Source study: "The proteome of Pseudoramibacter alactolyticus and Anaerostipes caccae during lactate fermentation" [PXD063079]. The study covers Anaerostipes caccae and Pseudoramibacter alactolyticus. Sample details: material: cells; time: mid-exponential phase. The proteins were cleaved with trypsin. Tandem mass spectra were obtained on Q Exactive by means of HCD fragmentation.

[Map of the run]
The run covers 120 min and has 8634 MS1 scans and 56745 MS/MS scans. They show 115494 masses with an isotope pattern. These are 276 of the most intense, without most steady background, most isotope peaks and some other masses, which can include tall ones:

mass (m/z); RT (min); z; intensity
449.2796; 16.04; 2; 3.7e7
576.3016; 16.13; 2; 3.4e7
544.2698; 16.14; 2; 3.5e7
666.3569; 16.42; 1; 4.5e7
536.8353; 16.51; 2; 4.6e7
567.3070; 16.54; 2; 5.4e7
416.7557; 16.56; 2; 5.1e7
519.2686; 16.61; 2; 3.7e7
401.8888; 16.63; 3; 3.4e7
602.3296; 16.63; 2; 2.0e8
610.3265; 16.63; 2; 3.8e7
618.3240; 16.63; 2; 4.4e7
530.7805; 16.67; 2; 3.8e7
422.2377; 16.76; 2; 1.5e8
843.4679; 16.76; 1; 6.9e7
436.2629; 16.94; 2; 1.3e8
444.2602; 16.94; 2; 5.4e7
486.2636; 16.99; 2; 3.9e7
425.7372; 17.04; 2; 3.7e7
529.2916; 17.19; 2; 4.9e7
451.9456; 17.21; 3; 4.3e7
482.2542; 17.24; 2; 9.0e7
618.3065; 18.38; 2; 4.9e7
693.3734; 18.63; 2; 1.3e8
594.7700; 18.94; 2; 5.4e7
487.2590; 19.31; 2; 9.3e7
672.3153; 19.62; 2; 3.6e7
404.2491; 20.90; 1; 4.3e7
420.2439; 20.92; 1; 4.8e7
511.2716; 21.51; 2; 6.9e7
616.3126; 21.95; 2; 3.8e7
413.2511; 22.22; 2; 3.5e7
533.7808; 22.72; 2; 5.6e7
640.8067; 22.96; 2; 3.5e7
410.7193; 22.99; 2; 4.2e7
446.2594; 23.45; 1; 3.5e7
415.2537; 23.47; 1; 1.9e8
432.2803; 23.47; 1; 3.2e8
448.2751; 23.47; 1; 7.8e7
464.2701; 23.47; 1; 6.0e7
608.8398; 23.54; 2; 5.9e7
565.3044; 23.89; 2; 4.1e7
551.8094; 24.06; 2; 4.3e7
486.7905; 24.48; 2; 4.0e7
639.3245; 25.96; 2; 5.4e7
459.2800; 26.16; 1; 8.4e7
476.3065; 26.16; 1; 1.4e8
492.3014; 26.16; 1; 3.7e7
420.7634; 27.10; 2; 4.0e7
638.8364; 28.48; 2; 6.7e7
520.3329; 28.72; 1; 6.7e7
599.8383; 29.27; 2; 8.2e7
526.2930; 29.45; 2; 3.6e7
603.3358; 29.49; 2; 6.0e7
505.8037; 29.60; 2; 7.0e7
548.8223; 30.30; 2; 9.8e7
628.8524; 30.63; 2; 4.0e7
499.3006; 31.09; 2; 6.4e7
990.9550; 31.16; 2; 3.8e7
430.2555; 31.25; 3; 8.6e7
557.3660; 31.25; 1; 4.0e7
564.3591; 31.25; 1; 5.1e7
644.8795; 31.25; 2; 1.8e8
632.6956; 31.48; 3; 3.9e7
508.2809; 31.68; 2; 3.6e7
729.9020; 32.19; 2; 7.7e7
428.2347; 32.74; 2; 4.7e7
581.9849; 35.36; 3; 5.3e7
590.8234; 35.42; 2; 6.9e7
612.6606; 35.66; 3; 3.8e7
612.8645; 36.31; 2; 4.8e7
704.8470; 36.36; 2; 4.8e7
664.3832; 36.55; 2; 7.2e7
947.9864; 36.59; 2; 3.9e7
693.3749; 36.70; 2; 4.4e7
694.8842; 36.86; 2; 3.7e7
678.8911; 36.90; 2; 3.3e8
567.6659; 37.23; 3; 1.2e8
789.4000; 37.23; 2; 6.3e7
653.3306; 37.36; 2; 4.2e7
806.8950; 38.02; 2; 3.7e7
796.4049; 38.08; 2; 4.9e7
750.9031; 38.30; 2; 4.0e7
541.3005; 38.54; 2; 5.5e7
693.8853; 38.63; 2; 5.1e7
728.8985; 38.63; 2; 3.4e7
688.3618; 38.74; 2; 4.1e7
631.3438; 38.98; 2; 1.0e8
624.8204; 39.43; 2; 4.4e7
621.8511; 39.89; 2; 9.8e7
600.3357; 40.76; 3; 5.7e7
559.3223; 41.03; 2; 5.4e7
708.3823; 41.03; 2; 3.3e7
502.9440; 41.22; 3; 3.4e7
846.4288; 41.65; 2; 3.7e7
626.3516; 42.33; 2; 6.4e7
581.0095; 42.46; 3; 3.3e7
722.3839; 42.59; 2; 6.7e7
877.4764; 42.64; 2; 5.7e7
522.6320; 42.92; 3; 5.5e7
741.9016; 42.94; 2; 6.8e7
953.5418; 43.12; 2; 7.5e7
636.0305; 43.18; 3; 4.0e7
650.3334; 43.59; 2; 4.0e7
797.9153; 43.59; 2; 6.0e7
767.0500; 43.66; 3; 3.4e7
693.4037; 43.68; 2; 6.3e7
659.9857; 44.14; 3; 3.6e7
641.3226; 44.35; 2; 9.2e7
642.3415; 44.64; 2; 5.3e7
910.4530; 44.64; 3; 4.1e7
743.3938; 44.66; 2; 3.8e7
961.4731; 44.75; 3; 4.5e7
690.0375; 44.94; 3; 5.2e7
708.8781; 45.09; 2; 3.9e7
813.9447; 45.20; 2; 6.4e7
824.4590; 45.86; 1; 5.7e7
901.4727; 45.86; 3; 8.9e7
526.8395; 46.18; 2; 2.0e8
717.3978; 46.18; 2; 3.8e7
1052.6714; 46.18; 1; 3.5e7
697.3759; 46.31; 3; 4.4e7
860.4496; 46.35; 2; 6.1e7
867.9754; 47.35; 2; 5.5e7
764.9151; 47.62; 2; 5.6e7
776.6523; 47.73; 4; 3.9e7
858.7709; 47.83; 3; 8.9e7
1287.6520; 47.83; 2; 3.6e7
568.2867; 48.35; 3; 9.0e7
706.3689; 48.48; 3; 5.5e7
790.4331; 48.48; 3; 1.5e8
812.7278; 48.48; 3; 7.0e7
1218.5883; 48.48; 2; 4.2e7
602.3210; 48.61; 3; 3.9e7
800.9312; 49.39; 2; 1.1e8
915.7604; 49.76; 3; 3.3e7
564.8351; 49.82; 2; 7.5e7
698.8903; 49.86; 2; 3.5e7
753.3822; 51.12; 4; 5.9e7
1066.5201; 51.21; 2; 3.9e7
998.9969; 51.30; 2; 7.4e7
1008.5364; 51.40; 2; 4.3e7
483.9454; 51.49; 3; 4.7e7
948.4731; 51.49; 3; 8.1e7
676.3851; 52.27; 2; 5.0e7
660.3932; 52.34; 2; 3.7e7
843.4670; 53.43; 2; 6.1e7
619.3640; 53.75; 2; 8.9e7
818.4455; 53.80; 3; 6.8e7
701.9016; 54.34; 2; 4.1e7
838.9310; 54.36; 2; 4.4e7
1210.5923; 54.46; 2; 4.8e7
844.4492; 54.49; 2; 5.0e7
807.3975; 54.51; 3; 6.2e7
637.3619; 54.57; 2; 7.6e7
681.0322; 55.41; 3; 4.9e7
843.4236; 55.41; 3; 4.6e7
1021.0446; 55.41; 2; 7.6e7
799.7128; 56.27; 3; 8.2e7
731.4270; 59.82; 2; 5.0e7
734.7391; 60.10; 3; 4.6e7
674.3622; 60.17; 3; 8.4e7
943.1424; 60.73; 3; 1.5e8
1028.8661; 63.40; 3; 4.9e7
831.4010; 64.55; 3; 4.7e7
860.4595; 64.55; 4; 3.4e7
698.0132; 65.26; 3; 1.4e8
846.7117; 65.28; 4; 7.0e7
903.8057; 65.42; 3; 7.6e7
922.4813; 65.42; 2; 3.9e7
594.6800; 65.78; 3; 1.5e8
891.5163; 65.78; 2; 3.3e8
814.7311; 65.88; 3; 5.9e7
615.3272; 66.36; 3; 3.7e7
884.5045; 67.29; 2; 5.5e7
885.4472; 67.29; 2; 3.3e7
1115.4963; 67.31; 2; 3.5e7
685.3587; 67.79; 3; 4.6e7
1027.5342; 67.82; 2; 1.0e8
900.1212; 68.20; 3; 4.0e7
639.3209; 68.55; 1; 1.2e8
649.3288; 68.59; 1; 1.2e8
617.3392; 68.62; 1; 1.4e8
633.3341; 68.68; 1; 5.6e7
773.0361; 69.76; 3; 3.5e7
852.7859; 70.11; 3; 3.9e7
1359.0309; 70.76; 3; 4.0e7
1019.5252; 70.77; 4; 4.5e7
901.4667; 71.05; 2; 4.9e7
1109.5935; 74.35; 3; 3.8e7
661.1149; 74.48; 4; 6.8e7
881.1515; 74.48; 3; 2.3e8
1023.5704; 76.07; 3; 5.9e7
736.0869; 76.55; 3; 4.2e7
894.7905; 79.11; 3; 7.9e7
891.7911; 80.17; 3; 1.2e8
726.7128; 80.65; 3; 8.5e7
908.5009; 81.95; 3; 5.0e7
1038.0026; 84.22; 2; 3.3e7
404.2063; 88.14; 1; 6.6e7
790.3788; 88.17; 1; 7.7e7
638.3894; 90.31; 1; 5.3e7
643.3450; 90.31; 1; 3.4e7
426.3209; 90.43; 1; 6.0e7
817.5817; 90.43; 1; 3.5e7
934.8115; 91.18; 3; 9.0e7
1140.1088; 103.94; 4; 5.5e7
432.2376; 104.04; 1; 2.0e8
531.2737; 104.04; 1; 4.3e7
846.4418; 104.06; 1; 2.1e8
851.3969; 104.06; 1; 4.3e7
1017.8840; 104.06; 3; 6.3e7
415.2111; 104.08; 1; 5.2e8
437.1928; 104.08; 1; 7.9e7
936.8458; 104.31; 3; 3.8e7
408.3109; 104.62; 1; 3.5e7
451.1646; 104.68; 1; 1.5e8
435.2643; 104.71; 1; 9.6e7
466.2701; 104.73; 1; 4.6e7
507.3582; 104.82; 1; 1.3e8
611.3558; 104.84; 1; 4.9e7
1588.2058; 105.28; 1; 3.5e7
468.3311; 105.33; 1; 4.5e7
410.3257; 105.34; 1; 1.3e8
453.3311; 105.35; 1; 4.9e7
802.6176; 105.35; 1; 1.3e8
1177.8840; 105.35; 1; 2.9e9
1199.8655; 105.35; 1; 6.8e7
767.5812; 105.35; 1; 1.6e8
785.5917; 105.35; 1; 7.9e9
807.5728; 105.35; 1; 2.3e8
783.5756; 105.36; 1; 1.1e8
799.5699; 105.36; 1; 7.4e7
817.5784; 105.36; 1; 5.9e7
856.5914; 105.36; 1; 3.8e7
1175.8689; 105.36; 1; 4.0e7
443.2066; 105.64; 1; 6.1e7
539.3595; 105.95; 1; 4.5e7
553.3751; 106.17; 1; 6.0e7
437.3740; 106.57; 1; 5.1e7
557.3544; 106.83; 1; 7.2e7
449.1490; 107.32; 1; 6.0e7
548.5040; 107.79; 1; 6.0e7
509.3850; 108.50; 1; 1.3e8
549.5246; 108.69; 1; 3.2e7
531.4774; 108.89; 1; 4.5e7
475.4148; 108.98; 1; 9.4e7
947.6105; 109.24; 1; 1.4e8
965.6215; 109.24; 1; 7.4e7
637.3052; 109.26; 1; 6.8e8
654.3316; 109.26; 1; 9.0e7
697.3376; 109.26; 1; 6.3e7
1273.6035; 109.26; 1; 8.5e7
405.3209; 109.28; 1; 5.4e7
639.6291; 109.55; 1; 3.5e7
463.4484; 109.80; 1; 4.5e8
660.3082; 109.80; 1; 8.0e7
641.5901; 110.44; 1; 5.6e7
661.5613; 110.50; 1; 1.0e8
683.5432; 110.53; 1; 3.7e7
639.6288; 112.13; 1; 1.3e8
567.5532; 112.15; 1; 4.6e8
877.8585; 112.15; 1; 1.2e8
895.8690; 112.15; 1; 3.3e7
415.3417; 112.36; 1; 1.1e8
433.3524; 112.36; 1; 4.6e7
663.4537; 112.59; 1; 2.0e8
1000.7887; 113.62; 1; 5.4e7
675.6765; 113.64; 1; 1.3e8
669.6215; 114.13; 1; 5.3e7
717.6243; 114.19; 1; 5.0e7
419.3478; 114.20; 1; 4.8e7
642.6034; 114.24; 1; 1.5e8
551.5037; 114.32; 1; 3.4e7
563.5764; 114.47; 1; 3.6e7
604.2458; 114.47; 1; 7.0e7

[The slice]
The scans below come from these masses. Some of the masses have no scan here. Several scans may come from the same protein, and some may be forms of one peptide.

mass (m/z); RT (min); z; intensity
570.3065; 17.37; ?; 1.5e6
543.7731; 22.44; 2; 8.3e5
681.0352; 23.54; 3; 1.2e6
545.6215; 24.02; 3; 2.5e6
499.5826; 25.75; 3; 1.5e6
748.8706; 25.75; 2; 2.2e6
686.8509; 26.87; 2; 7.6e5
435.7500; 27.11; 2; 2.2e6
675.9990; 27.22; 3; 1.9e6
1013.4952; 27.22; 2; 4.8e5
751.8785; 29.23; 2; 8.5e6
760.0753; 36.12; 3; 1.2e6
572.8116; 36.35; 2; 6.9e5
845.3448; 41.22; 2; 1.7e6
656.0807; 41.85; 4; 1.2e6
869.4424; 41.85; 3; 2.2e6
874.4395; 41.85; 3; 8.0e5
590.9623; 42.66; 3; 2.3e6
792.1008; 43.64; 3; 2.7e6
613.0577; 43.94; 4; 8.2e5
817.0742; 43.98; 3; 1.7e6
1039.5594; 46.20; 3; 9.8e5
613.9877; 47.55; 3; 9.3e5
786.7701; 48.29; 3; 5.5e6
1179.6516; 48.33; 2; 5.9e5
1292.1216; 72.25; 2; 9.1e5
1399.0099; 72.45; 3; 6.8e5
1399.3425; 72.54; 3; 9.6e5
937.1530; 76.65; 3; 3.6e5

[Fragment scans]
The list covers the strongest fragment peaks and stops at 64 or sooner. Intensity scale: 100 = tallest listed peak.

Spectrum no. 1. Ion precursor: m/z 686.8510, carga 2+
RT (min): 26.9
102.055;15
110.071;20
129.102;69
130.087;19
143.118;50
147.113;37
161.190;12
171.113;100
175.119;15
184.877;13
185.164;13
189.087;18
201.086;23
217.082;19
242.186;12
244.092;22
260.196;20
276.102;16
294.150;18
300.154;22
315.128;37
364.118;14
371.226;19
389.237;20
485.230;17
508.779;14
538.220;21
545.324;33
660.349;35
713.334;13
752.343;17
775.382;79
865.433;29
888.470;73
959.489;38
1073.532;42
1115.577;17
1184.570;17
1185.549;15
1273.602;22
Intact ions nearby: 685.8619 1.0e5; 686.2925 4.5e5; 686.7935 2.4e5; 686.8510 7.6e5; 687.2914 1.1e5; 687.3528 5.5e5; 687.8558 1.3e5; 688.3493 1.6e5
Matches:
1. VAENAIDN(+0.98)GVELK - very strong
Source protein: FAD dependent oxidoreductase (HMP0721_2298, E6MJW3)
Matched peaks:
147.113,y1
260.196,y2
389.237,y3
545.324,y5
660.349,y6
775.382,y7
888.470,y8
959.489,y9
1073.532,y10
1273.602,y12
171.113,b2
300.154,b3
485.230,b5
713.334,b7
129.102,y1-H2O
130.087,y1-NH3
242.186,y2-H2O
371.226,y3-H2O
1184.570,y11-H2O
1185.549,y11-NH3
143.118,a2
201.086,int. AE
244.092,int. EN
315.128,int. AEN
102.055,imm. E

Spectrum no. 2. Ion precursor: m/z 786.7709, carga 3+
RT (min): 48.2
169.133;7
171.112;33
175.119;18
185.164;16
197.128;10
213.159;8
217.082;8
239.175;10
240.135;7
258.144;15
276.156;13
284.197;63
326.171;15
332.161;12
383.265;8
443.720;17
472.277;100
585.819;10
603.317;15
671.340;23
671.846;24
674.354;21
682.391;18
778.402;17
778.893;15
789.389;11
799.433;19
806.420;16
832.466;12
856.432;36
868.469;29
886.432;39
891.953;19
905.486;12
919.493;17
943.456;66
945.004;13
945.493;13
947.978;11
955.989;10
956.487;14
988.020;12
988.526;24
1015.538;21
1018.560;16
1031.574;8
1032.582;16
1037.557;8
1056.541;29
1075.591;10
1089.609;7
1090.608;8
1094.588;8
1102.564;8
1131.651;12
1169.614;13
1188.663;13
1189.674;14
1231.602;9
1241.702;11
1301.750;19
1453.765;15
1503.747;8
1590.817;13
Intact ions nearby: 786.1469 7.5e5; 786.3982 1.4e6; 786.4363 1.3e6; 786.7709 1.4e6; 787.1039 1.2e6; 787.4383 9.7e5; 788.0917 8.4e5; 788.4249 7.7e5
Matches:
1. GILVSPTVHGNLLIGPDAMPVEK via the M+1 peak - very strong
Source protein: FAD dependent oxidoreductase (HMP0721_2298, E6MJW3)
Matched peaks:
276.156,y2
472.277,y4
603.317,y5
674.354,y6
789.389,y7
886.432,y8
443.720,y8++
943.456,y9
1056.541,y10
1169.614,y11
1453.765,y14
1590.817,y15
988.020,y19++
1037.557,y20++
171.112,b2
284.197,b3
383.265,b4
1075.591,b11
1188.663,b12
1301.750,b13
258.144,y2-H2O
169.133,int. PV-CO
185.164,int. LV-CO
197.128,int. PV
213.159,int. LV
326.171,int. PVE
988.526,y19++ isotope
1189.674,b12 isotope

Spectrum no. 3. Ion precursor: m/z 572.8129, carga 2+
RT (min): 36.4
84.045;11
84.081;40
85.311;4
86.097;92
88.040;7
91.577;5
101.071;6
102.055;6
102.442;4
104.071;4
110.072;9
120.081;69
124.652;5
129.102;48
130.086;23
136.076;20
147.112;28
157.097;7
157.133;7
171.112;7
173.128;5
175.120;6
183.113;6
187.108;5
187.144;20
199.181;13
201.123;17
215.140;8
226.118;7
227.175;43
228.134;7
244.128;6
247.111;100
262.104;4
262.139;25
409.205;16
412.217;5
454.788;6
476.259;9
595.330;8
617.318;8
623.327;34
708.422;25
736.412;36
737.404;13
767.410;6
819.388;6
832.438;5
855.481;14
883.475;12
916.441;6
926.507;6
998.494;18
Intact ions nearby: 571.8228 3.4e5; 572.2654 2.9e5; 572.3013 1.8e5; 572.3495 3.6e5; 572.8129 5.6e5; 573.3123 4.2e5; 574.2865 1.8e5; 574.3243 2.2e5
Matches:
1. RGVYFIFDK - very strong
Source protein: FAD dependent oxidoreductase (HMP0721_2298, E6MJW3)
Matched peaks:
147.112,y1
262.139,y2
409.205,y3
476.259,b4
623.327,b5
736.412,b6
883.475,b7
998.494,b8
129.102,y1-H2O
130.086,y1-NH3
244.128,y2-H2O
595.330,a5
855.481,a7
157.097,int. GV
84.081,imm. K-NH3
86.097,imm. L/I
88.040,imm. D
120.081,imm. F
136.076,imm. Y

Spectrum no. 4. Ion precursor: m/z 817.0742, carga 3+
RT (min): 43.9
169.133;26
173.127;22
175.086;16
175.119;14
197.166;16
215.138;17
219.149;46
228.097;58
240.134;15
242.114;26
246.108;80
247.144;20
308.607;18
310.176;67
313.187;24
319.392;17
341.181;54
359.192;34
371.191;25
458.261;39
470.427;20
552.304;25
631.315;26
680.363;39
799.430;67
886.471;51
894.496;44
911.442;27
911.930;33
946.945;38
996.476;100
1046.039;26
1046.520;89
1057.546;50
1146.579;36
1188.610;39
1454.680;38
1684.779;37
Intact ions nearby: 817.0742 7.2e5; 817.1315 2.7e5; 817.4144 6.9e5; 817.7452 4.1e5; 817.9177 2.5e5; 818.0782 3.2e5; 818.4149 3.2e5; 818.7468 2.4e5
Matches:
1. TGSLVVAHTEHEMYTLQELYK - very strong
Source protein: FAD dependent oxidoreductase (HMP0721_2298, E6MJW3)
Matched peaks:
310.176,y2
552.304,y4
680.363,y5
894.496,y7
1057.546,y8
1188.610,y9
1454.680,y11
1684.779,y13
911.442,y14++
946.945,y15++
996.476,y16++
246.108,b3
359.192,b4
458.261,b5
631.315,b12++
228.097,b3-H2O
341.181,b4-H2O
215.138,int. TL
371.191,int. LQE

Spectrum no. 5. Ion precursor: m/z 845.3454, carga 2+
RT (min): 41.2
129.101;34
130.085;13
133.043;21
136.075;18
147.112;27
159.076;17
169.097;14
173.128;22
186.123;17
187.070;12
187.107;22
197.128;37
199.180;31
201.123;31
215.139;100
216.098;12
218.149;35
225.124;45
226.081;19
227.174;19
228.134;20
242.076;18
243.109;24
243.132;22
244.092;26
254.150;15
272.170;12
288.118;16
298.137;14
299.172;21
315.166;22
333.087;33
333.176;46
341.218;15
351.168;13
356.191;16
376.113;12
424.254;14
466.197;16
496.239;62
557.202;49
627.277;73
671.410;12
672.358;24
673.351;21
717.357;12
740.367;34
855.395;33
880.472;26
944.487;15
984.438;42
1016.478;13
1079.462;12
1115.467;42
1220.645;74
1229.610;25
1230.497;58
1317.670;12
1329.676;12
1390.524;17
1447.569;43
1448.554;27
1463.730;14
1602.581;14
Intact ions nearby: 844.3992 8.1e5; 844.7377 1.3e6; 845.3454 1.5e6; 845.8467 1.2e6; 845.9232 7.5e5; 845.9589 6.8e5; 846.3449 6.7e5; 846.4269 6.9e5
Matches:
1. ELGC(+57.02)DMEDIMYDAK - very strong
Source protein: FAD dependent oxidoreductase (HMP0721_2298, E6MJW3)
Matched peaks:
147.112,y1
218.149,y2
333.176,y3
496.239,y4
627.277,y5
740.367,y6
855.395,y7
984.438,y8
1115.467,y9
1230.497,y10
1390.524,y11
1447.569,y12
243.132,b2
129.101,y1-H2O
130.085,y1-NH3
201.123,y2-NH3
315.166,y3-H2O
225.124,b2-H2O
557.202,b5-H2O
215.139,a2
159.076,int. DA-CO
187.070,int. DA
333.087,int. GC(+57.02)D
133.043,imm. C(cam)
136.075,imm. Y
Likely co-fragmented peptide: IINEPTAASLAYGLEK (2+, m/z 845.46): b2 227.174, b3 341.218, y8 880.472, y12 1220.645, y14 1463.730

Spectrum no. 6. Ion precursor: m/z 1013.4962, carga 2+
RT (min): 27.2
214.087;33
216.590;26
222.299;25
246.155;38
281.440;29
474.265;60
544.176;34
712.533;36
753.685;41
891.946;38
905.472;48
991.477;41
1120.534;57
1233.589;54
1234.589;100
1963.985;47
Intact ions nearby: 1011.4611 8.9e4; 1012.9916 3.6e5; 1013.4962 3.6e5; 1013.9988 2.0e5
Matches:
1. KDDGTFKIETTAEDVEAR via the M+1 peak - strong
Source protein: FAD dependent oxidoreductase (HMP0721_2298, E6MJW3)
Matched peaks:
246.155,y2
474.265,y4
991.477,y9
1233.589,y11
905.472,b8
1234.589,y11 isotope

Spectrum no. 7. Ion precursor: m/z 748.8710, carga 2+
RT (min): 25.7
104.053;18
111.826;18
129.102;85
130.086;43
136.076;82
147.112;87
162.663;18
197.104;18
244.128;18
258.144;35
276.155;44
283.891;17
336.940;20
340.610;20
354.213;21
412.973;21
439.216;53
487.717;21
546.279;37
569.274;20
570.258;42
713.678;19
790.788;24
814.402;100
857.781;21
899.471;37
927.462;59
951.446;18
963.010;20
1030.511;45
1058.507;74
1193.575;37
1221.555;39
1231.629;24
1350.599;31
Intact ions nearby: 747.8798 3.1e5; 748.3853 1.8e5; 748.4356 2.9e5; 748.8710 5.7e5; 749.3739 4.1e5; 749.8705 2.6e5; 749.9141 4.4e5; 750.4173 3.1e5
Matches:
1. GRFNAPGNIMYEK - very strong
Source protein: FAD dependent oxidoreductase (HMP0721_2298, E6MJW3)
Matched peaks:
147.112,y1
276.155,y2
439.216,y3
570.258,y4
951.446,y8
546.279,b5
814.402,b8
927.462,b9
1058.507,b10
1350.599,b12
129.102,y1-H2O
130.086,y1-NH3
258.144,y2-H2O
197.104,b2-NH3
104.053,imm. M
136.076,imm. Y

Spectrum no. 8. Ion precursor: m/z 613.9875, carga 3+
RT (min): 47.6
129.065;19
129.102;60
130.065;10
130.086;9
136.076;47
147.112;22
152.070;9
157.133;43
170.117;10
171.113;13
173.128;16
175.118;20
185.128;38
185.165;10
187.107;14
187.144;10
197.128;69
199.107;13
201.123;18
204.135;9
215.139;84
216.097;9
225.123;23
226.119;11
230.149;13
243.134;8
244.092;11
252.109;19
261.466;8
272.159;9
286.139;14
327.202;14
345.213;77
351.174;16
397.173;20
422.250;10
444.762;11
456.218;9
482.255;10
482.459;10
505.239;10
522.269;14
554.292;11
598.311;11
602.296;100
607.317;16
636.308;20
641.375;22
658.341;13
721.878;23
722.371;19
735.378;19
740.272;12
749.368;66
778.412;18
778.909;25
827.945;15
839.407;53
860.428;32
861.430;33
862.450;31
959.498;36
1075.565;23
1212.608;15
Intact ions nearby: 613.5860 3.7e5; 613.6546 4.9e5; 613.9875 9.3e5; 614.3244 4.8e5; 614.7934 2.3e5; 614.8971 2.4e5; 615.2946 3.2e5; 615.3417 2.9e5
Matches:
1. EIGDLVHNVIFPC(+57.02)PTK via the M+1 peak - very strong
Source protein: FAD dependent oxidoreductase (HMP0721_2298, E6MJW3)
Matched peaks:
147.112,y1
345.213,y3
505.239,y4
602.296,y5
749.368,y6
862.450,y7
1075.565,y9
1212.608,y10
243.134,b2
129.102,y1-H2O
130.086,y1-NH3
230.149,y2-H2O
327.202,y3-H2O
598.311,y10-NH3++
225.123,b2-H2O
397.173,b4-H2O
860.428,b8-H2O
959.498,b9-H2O
215.139,a2
272.159,a3
171.113,int. IG
199.107,int. PT
252.109,int. HN
286.139,int. IGD
861.430,b8-H2O isotope

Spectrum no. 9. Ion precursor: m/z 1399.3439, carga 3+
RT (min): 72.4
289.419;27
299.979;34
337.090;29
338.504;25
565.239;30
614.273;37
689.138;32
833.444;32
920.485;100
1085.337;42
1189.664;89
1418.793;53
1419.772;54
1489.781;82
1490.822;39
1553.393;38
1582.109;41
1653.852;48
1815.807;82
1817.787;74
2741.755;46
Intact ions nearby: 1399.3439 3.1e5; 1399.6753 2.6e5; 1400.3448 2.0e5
Matches:
1. ILFEDEVHEM(+15.99)EENLAPDIC(+57.02)GALYAGTAGLVSPYELGVR via the M+2 peak - weak
Source protein: FAD dependent oxidoreductase (HMP0721_2298, E6MJW3), if the peptide is right
Matched peaks:
833.444,y7
920.485,y8
1189.664,y11
1489.781,y15
1815.807,b15

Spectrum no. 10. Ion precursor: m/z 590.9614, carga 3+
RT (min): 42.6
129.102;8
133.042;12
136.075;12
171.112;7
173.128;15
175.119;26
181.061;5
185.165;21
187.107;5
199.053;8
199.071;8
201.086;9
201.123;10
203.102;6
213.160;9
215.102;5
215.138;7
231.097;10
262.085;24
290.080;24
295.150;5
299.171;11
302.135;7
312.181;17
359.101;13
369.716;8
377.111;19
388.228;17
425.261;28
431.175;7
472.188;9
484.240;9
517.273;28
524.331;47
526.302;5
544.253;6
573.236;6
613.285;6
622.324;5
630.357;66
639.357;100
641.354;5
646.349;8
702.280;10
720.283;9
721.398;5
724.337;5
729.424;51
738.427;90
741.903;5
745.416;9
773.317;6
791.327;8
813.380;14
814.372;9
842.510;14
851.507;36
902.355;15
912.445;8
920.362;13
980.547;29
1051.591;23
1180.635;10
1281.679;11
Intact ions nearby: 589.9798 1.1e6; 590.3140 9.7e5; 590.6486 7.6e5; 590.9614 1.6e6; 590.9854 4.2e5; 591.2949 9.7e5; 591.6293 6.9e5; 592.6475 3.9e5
Matches:
1. C(+57.02)ESITEAEIVDVIHR - very strong
Source protein: FAD dependent oxidoreductase (HMP0721_2298, E6MJW3)
Matched peaks:
175.119,y1
312.181,y2
425.261,y3
524.331,y4
639.357,y5
738.427,y6
369.716,y6++
851.507,y7
980.547,y8
1051.591,y9
526.302,y9++
1180.635,y10
1281.679,y11
641.354,y11++
290.080,b2
377.111,b3
720.283,b6
791.327,b7
920.362,b8
295.150,y2-NH3
622.324,y5-NH3
721.398,y6-NH3
359.101,b3-H2O
472.188,b4-H2O
573.236,b5-H2O
702.280,b6-H2O
773.317,b7-H2O
902.355,b8-H2O
133.042,a1
262.085,a2
173.128,int. SI-CO
185.165,int. IV-CO
187.107,int. VD-CO
201.086,int. EA
201.123,int. SI
203.102,int. TE-CO
213.160,int. IV
215.102,int. VD
215.138,int. IT
231.097,int. TE
302.135,int. TEA
431.175,int. TEAE

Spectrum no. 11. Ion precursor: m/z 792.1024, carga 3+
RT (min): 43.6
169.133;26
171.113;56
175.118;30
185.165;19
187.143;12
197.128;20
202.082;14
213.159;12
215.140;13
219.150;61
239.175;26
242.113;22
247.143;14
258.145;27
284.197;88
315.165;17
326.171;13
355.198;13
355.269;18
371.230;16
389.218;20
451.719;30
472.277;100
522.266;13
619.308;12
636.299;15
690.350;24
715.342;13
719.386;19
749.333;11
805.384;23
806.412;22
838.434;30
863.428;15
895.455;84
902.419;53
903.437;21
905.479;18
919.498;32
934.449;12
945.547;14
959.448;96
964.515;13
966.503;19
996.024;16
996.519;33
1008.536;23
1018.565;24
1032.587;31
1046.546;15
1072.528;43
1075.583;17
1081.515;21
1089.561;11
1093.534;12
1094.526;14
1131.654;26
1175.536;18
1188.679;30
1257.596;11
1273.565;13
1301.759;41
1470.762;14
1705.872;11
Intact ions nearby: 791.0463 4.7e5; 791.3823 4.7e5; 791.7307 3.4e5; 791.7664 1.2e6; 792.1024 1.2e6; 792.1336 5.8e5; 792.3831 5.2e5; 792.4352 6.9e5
Matches:
1. GILVSPTVHGNLLIGPDAM(+15.99)PVEK via the M+1 peak - very strong
Source protein: FAD dependent oxidoreductase (HMP0721_2298, E6MJW3)
Matched peaks:
472.277,y4
619.308,y5
690.350,y6
805.384,y7
902.419,y8
451.719,y8++
959.448,y9
1072.528,y10
1705.872,y16
996.024,y19++
171.113,b2
284.197,b3
1075.583,b11
1188.679,b12
1301.759,b13
258.145,y2-H2O
838.434,y8-CH4SO
1008.536,y10-CH4SO
895.455,y17-NH3++
169.133,int. PV-CO
185.165,int. LV-CO
197.128,int. PV
213.159,int. LV
326.171,int. PVE
996.519,y19++ isotope

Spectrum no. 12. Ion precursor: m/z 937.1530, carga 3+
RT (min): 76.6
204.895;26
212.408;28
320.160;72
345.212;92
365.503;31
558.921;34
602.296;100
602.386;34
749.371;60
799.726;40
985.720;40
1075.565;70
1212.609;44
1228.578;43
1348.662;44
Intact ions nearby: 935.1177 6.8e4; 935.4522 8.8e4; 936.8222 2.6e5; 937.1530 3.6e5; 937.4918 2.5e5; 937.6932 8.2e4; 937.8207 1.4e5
Matches:
1. GVYFIFDKEIGDLVHNVIFPC(+57.02)PTK via the M+1 peak - strong
Source protein: FAD dependent oxidoreductase (HMP0721_2298, E6MJW3)
Matched peaks:
345.212,y3
602.296,y5
749.371,y6
1075.565,y9
320.160,b3
1212.609,b10

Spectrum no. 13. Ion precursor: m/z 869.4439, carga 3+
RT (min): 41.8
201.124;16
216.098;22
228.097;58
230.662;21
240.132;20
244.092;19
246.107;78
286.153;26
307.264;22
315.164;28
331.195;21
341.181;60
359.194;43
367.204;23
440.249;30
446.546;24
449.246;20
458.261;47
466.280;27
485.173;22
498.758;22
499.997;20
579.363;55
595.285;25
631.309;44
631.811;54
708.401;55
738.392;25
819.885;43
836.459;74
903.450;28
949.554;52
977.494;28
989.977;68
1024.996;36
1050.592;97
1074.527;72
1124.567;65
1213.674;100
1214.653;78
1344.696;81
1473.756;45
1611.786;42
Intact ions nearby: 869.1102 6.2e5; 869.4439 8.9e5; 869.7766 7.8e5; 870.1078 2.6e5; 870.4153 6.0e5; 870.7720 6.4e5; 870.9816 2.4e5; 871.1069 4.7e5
Matches:
1. TGSLVVAHTEHEMYTLQELYKR via the M+1 peak - very strong
Source protein: FAD dependent oxidoreductase (HMP0721_2298, E6MJW3)
Matched peaks:
466.280,y3
579.363,y4
708.401,y5
836.459,y6
949.554,y7
1050.592,y8
1213.674,y9
1344.696,y10
1473.756,y11
1024.996,y16++
1074.527,y17++
246.107,b3
359.194,b4
458.261,b5
631.309,b12++
449.246,y3-NH3
228.097,b3-H2O
341.181,b4-H2O
440.249,b5-H2O
977.494,b10-H2O
819.885,b15-H2O++
331.195,a4
201.124,int. SL
631.811,b12++ isotope

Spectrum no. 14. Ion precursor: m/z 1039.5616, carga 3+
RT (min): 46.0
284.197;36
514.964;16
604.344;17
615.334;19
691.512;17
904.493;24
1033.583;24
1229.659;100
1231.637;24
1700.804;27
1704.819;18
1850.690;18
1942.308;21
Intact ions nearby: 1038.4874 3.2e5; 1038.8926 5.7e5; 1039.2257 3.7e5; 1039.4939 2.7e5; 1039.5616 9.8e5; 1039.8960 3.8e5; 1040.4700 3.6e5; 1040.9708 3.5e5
Matches:
1. GILVSPTVHGNLLIGPDAMPVEKGDINTTR via the M+2 peak - weak
Source protein: FAD dependent oxidoreductase (HMP0721_2298, E6MJW3), if the peptide is right
Matched peaks:
604.344,y5
904.493,y8
1229.659,y11
615.334,y11++
284.197,b3

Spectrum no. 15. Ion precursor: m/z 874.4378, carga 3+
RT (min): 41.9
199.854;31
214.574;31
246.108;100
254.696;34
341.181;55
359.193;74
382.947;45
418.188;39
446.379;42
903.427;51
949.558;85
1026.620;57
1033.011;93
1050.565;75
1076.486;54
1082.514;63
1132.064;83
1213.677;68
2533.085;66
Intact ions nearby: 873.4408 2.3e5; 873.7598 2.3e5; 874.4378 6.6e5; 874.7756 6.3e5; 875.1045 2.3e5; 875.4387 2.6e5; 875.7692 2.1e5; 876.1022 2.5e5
Compared with scan 4, this peptide measures about 172.09 Da heavier. Shared peaks include scan 4's b3 and b4. Shifted by that mass, divided by the ion's charge: scan 4's y15++ to 1033.011 (y16++ here), y16++ to 1082.514 (y17++ here).
Matches:
1. TGSLVVAHTEHEM(+15.99)YTLQELYKR - strong
Source protein: FAD dependent oxidoreductase (HMP0721_2298, E6MJW3)
Matched peaks:
949.558,y7
1213.677,y9
1033.011,y16++
1082.514,y17++
1132.064,y18++
246.108,b3
359.193,b4
341.181,b4-H2O

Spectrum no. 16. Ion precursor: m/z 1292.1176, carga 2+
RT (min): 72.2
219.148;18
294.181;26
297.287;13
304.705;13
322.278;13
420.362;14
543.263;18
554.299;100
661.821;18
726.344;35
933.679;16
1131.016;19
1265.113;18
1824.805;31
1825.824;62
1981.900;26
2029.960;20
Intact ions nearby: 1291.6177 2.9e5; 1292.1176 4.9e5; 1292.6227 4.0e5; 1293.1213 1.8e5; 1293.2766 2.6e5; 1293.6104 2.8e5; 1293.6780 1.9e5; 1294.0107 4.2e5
Matches:
1. FVVNAAGVYADDIYNMIGDPYFK via the M+1 peak - weak
2. FVVNAAGVYADDIYN(+0.98)MIGDPYFK - very weak
Source protein: FAD dependent oxidoreductase (HMP0721_2298, E6MJW3), if the peptide is right
Matched peaks under the best match:
294.181,y2
554.299,y4
726.344,y6
1824.805,y15
219.148,a2

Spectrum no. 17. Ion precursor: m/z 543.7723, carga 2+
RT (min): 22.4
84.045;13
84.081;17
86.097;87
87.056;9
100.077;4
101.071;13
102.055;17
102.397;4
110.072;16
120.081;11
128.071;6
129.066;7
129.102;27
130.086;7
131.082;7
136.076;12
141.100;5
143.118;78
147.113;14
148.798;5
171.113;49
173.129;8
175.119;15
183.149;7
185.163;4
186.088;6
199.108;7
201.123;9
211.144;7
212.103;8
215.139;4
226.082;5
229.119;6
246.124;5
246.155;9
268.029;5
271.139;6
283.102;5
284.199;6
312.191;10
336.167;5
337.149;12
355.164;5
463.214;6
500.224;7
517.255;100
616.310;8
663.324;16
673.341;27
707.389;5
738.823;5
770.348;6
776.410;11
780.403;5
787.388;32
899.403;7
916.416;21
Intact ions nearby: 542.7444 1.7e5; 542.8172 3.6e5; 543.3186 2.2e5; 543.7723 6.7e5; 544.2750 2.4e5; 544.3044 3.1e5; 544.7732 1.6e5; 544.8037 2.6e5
Matches:
1. GLENGVPNMR - very strong
Source protein: FAD dependent oxidoreductase (HMP0721_2298, E6MJW3)
Matched peaks:
175.119,y1
517.255,y4
673.341,y6
787.388,y7
171.113,b2
500.224,y4-NH3
899.403,y8-NH3
143.118,a2
212.103,int. PN
271.139,int. NGV
84.045,imm. E-H2O
86.097,imm. L/I
87.056,imm. N
102.055,imm. E

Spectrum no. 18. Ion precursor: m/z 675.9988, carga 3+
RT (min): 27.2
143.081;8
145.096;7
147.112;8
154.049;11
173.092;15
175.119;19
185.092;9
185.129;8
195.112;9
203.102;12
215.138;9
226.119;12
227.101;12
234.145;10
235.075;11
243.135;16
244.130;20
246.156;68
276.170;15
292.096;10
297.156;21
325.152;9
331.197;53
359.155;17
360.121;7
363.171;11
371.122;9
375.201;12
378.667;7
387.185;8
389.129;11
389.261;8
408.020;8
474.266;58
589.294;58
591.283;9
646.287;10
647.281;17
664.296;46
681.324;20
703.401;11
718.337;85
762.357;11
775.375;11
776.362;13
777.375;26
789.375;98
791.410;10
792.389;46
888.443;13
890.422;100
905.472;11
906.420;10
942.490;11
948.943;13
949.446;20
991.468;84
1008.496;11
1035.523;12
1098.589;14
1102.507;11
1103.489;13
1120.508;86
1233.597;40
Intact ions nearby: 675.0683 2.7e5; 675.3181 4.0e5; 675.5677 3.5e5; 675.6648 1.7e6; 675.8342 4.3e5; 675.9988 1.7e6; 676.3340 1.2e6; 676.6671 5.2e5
Matches:
1. KDDGTFKIETTAEDVEAR via the M+1 peak - very strong
Source protein: FAD dependent oxidoreductase (HMP0721_2298, E6MJW3)
Matched peaks:
175.119,y1
246.156,y2
375.201,y3
474.266,y4
589.294,y5
718.337,y6
789.375,y7
890.422,y8
991.468,y9
1120.508,y10
1233.597,y11
948.943,y17++
244.130,b2
359.155,b3
664.296,b6
792.389,b7
905.472,b8
776.362,b14++
1102.507,y10-H2O
1103.489,y10-NH3
226.119,b2-H2O
227.101,b2-NH3
646.287,b6-H2O
888.443,b8-NH3
145.096,int. TA-CO
173.092,int. TA
185.092,int. TT-H2O
203.102,int. TT
215.138,int. IE-CO
243.135,int. IE
276.170,int. FK
389.129,int. DDGT
949.446,y17++ isotope

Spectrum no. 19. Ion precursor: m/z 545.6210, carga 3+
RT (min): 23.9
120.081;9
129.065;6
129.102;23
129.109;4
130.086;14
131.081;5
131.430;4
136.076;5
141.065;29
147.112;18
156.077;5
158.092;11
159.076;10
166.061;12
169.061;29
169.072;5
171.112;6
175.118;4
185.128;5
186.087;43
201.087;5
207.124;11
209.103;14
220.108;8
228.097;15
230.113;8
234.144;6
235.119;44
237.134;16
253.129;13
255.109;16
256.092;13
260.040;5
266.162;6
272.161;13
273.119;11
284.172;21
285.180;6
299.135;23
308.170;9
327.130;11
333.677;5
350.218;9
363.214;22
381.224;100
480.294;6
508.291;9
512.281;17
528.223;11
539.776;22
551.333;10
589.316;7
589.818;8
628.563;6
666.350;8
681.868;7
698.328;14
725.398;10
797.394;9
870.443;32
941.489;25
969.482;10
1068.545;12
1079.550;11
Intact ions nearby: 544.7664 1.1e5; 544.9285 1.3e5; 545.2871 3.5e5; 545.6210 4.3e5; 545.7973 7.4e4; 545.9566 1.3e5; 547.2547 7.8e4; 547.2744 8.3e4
Matches:
1. ANSAIVHAGFDAVPHK via the M+1 peak - very strong
Source protein: FAD dependent oxidoreductase (HMP0721_2298, E6MJW3)
Matched peaks:
147.112,y1
284.172,y2
381.224,y3
480.294,y4
551.333,y5
666.350,y6
333.677,y6++
870.443,y8
941.489,y9
539.776,y10++
589.316,y11++
186.087,b2
273.119,b3
129.102,y1-H2O
130.086,y1-NH3
266.162,y2-H2O
363.214,y3-H2O
169.061,b2-NH3
255.109,b3-H2O
256.092,b3-NH3
327.130,b4-NH3
158.092,a2
129.065,int. AG
131.081,int. SA-CO
141.065,int. SA-H2O
159.076,int. SA
171.112,int. AV
185.128,int. AI
207.124,int. PH-CO
209.103,int. HA
235.119,int. PH
237.134,int. VH
272.161,int. SAI
308.170,int. VHA
350.218,int. IVH
120.081,imm. F
589.818,y11++ isotope

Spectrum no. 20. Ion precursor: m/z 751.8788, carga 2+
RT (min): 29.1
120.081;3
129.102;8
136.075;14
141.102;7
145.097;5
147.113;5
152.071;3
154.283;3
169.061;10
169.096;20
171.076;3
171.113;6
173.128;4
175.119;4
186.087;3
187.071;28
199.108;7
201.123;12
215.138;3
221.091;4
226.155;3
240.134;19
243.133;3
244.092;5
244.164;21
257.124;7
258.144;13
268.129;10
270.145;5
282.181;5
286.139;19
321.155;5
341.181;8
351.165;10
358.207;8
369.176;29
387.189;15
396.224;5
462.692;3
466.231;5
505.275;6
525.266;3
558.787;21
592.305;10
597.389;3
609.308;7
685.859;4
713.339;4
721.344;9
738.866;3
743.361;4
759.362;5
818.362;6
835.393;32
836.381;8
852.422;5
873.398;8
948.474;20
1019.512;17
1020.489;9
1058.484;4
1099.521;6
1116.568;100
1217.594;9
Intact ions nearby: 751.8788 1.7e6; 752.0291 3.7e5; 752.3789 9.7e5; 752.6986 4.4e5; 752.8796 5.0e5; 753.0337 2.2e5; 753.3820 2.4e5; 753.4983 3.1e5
Matches:
1. EGVTPAINESFNPK - very strong
Source protein: FAD dependent oxidoreductase (HMP0721_2298, E6MJW3)
Matched peaks:
147.113,y1
244.164,y2
358.207,y3
505.275,y4
592.305,y5
721.344,y6
835.393,y7
948.474,y8
1019.512,y9
1116.568,y10
558.787,y10++
609.308,y11++
187.071,b2
286.139,b3
387.189,b4
129.102,y1-H2O
226.155,y2-H2O
341.181,y3-NH3
818.362,y7-NH3
169.061,b2-H2O
268.129,b3-H2O
369.176,b4-H2O
466.231,b5-H2O
258.144,a3
743.361,p-NH3++
141.102,int. PA-CO
169.096,int. PA
171.113,int. TP-CO
173.128,int. VT-CO
199.108,int. TP
201.123,int. VT
244.092,int. NE
270.145,int. TPA
282.181,int. PAI
396.224,int. PAIN
525.266,int. PAINE
120.081,imm. F

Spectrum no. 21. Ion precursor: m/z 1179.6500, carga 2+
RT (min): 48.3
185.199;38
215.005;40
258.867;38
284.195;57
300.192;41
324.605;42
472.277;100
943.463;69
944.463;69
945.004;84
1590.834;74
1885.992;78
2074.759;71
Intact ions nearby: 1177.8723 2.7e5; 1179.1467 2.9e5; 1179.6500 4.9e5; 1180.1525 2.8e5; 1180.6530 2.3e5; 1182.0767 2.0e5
Matches:
1. GILVSPTVHGNLLIGPDAMPVEK via the M+1 peak - weak
Source protein: FAD dependent oxidoreductase (HMP0721_2298, E6MJW3), if the peptide is right
Matched peaks:
472.277,y4
943.463,y9
1590.834,y15
284.195,b3
1885.992,b19
300.192,int. LVS
944.463,y9 isotope

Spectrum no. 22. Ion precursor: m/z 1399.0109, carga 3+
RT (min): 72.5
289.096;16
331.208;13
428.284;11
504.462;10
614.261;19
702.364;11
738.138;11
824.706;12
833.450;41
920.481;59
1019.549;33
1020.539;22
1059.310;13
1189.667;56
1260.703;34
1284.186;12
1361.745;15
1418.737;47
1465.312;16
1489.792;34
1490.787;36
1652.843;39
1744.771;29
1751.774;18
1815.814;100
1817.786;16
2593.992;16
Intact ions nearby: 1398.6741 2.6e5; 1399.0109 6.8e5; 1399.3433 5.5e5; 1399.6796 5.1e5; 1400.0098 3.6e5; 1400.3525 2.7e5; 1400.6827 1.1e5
Matches:
1. ILFEDEVHEM(+15.99)EENLAPDIC(+57.02)GALYAGTAGLVSPYELGVR via the M+1 peak - moderate
2. ILFEDEVH(+15.99)EMEENLAPDIC(+57.02)GALYAGTAGLVSPYELGVR via the M+1 peak - very weak
Source protein: FAD dependent oxidoreductase (HMP0721_2298, E6MJW3)
Matched peaks under the best match:
331.208,y3
833.450,y7
920.481,y8
1019.549,y9
1189.667,y11
1260.703,y12
1361.745,y13
1418.737,y14
1489.792,y15
1652.843,y16
1744.771,b14
1815.814,b15
289.096,int. C(+57.02)GA
614.261,int. PDIC(+57.02)GA
1490.787,y15 isotope

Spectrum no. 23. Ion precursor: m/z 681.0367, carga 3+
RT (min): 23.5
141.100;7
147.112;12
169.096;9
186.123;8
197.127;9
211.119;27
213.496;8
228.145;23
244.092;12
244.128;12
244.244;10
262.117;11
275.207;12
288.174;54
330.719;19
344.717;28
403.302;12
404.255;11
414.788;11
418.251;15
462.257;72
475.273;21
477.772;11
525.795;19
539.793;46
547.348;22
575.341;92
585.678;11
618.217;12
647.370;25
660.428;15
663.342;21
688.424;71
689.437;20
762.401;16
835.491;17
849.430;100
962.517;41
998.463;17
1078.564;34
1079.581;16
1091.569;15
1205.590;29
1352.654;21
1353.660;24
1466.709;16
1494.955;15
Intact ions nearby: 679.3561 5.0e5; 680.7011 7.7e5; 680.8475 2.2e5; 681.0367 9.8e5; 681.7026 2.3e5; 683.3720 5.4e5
Matches:
1. ARPHLIFNELSDEDKKK via the M+1 peak - very strong
Source protein: FAD dependent oxidoreductase (HMP0721_2298, E6MJW3)
Matched peaks:
147.112,y1
275.207,y2
403.302,y3
647.370,y5
762.401,y6
849.430,y7
962.517,y8
1091.569,y9
1205.590,y10
1352.654,y11
228.145,b2
462.257,b4
575.341,b5
288.174,b5++
688.424,b6
344.717,b6++
835.491,b7
418.251,b7++
475.273,b8++
1078.564,b9
539.793,b9++
211.119,b2-NH3
547.348,a5
660.428,a6
244.092,int. NE
244.128,int. DK
262.117,int. FN
1353.660,y11 isotope

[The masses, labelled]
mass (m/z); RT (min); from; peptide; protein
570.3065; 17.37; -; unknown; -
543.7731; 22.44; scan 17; GLENGVPNMR; FAD dependent oxidoreductase (E6MJW3)
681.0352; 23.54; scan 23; ARPHLIFNELSDEDKKK via the M+1 peak; FAD dependent oxidoreductase (E6MJW3)
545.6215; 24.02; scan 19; ANSAIVHAGFDAVPHK via the M+1 peak; FAD dependent oxidoreductase (E6MJW3)
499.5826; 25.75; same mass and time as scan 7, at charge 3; GRFNAPGNIMYEK; FAD dependent oxidoreductase (E6MJW3)
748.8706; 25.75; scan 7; GRFNAPGNIMYEK; FAD dependent oxidoreductase (E6MJW3)
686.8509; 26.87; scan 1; VAENAIDN(+0.98)GVELK; FAD dependent oxidoreductase (E6MJW3)
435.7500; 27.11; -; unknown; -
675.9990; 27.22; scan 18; KDDGTFKIETTAEDVEAR via the M+1 peak; FAD dependent oxidoreductase (E6MJW3)
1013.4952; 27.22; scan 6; KDDGTFKIETTAEDVEAR via the M+1 peak; FAD dependent oxidoreductase (E6MJW3)
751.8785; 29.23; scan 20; EGVTPAINESFNPK; FAD dependent oxidoreductase (E6MJW3)
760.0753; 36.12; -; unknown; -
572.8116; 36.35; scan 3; RGVYFIFDK; FAD dependent oxidoreductase (E6MJW3)
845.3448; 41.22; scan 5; ELGC(+57.02)DMEDIMYDAK; FAD dependent oxidoreductase (E6MJW3)
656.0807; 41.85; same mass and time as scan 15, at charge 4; TGSLVVAHTEHEM(+15.99)YTLQELYKR; FAD dependent oxidoreductase (E6MJW3)
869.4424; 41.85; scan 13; TGSLVVAHTEHEMYTLQELYKR via the M+1 peak; FAD dependent oxidoreductase (E6MJW3)
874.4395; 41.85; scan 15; TGSLVVAHTEHEM(+15.99)YTLQELYKR; FAD dependent oxidoreductase (E6MJW3)
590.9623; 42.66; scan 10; C(+57.02)ESITEAEIVDVIHR; FAD dependent oxidoreductase (E6MJW3)
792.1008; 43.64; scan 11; GILVSPTVHGNLLIGPDAM(+15.99)PVEK via the M+1 peak; FAD dependent oxidoreductase (E6MJW3)
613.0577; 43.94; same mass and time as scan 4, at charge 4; TGSLVVAHTEHEMYTLQELYK; FAD dependent oxidoreductase (E6MJW3)
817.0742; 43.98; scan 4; TGSLVVAHTEHEMYTLQELYK; FAD dependent oxidoreductase (E6MJW3)
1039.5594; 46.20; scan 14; GILVSPTVHGNLLIGPDAMPVEKGDINTTR via the M+2 peak (uncertain); FAD dependent oxidoreductase (E6MJW3), if the peptide is right
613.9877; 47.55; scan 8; EIGDLVHNVIFPC(+57.02)PTK via the M+1 peak; FAD dependent oxidoreductase (E6MJW3)
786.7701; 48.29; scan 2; GILVSPTVHGNLLIGPDAMPVEK via the M+1 peak; FAD dependent oxidoreductase (E6MJW3)
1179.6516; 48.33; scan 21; GILVSPTVHGNLLIGPDAMPVEK via the M+1 peak (uncertain); FAD dependent oxidoreductase (E6MJW3), if the peptide is right
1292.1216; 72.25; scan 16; FVVNAAGVYADDIYNMIGDPYFK via the M+1 peak (uncertain); FAD dependent oxidoreductase (E6MJW3), if the peptide is right
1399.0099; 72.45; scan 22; ILFEDEVHEM(+15.99)EENLAPDIC(+57.02)GALYAGTAGLVSPYELGVR via the M+1 peak (site uncertain); FAD dependent oxidoreductase (E6MJW3)
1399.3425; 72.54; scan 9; ILFEDEVHEM(+15.99)EENLAPDIC(+57.02)GALYAGTAGLVSPYELGVR via the M+2 peak (uncertain); FAD dependent oxidoreductase (E6MJW3), if the peptide is right
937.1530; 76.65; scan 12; GVYFIFDKEIGDLVHNVIFPC(+57.02)PTK via the M+1 peak; FAD dependent oxidoreductase (E6MJW3)

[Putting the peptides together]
- Scans 1, 2, 3, 4, 5, 6, 7, 8, 10, 11, 12, 13, 15, 17, 18, 19, 20, 22 and 23: 16 peptides of FAD dependent oxidoreductase (HMP0721_2298, E6MJW3). These scans cover residues 64-79, 82-94, 106-188, 199-216, 244-268, 272-294, 391-421, 436-450 and 487-500 of its 514 residues. Scans 9, 14, 16 and 21 may belong here too.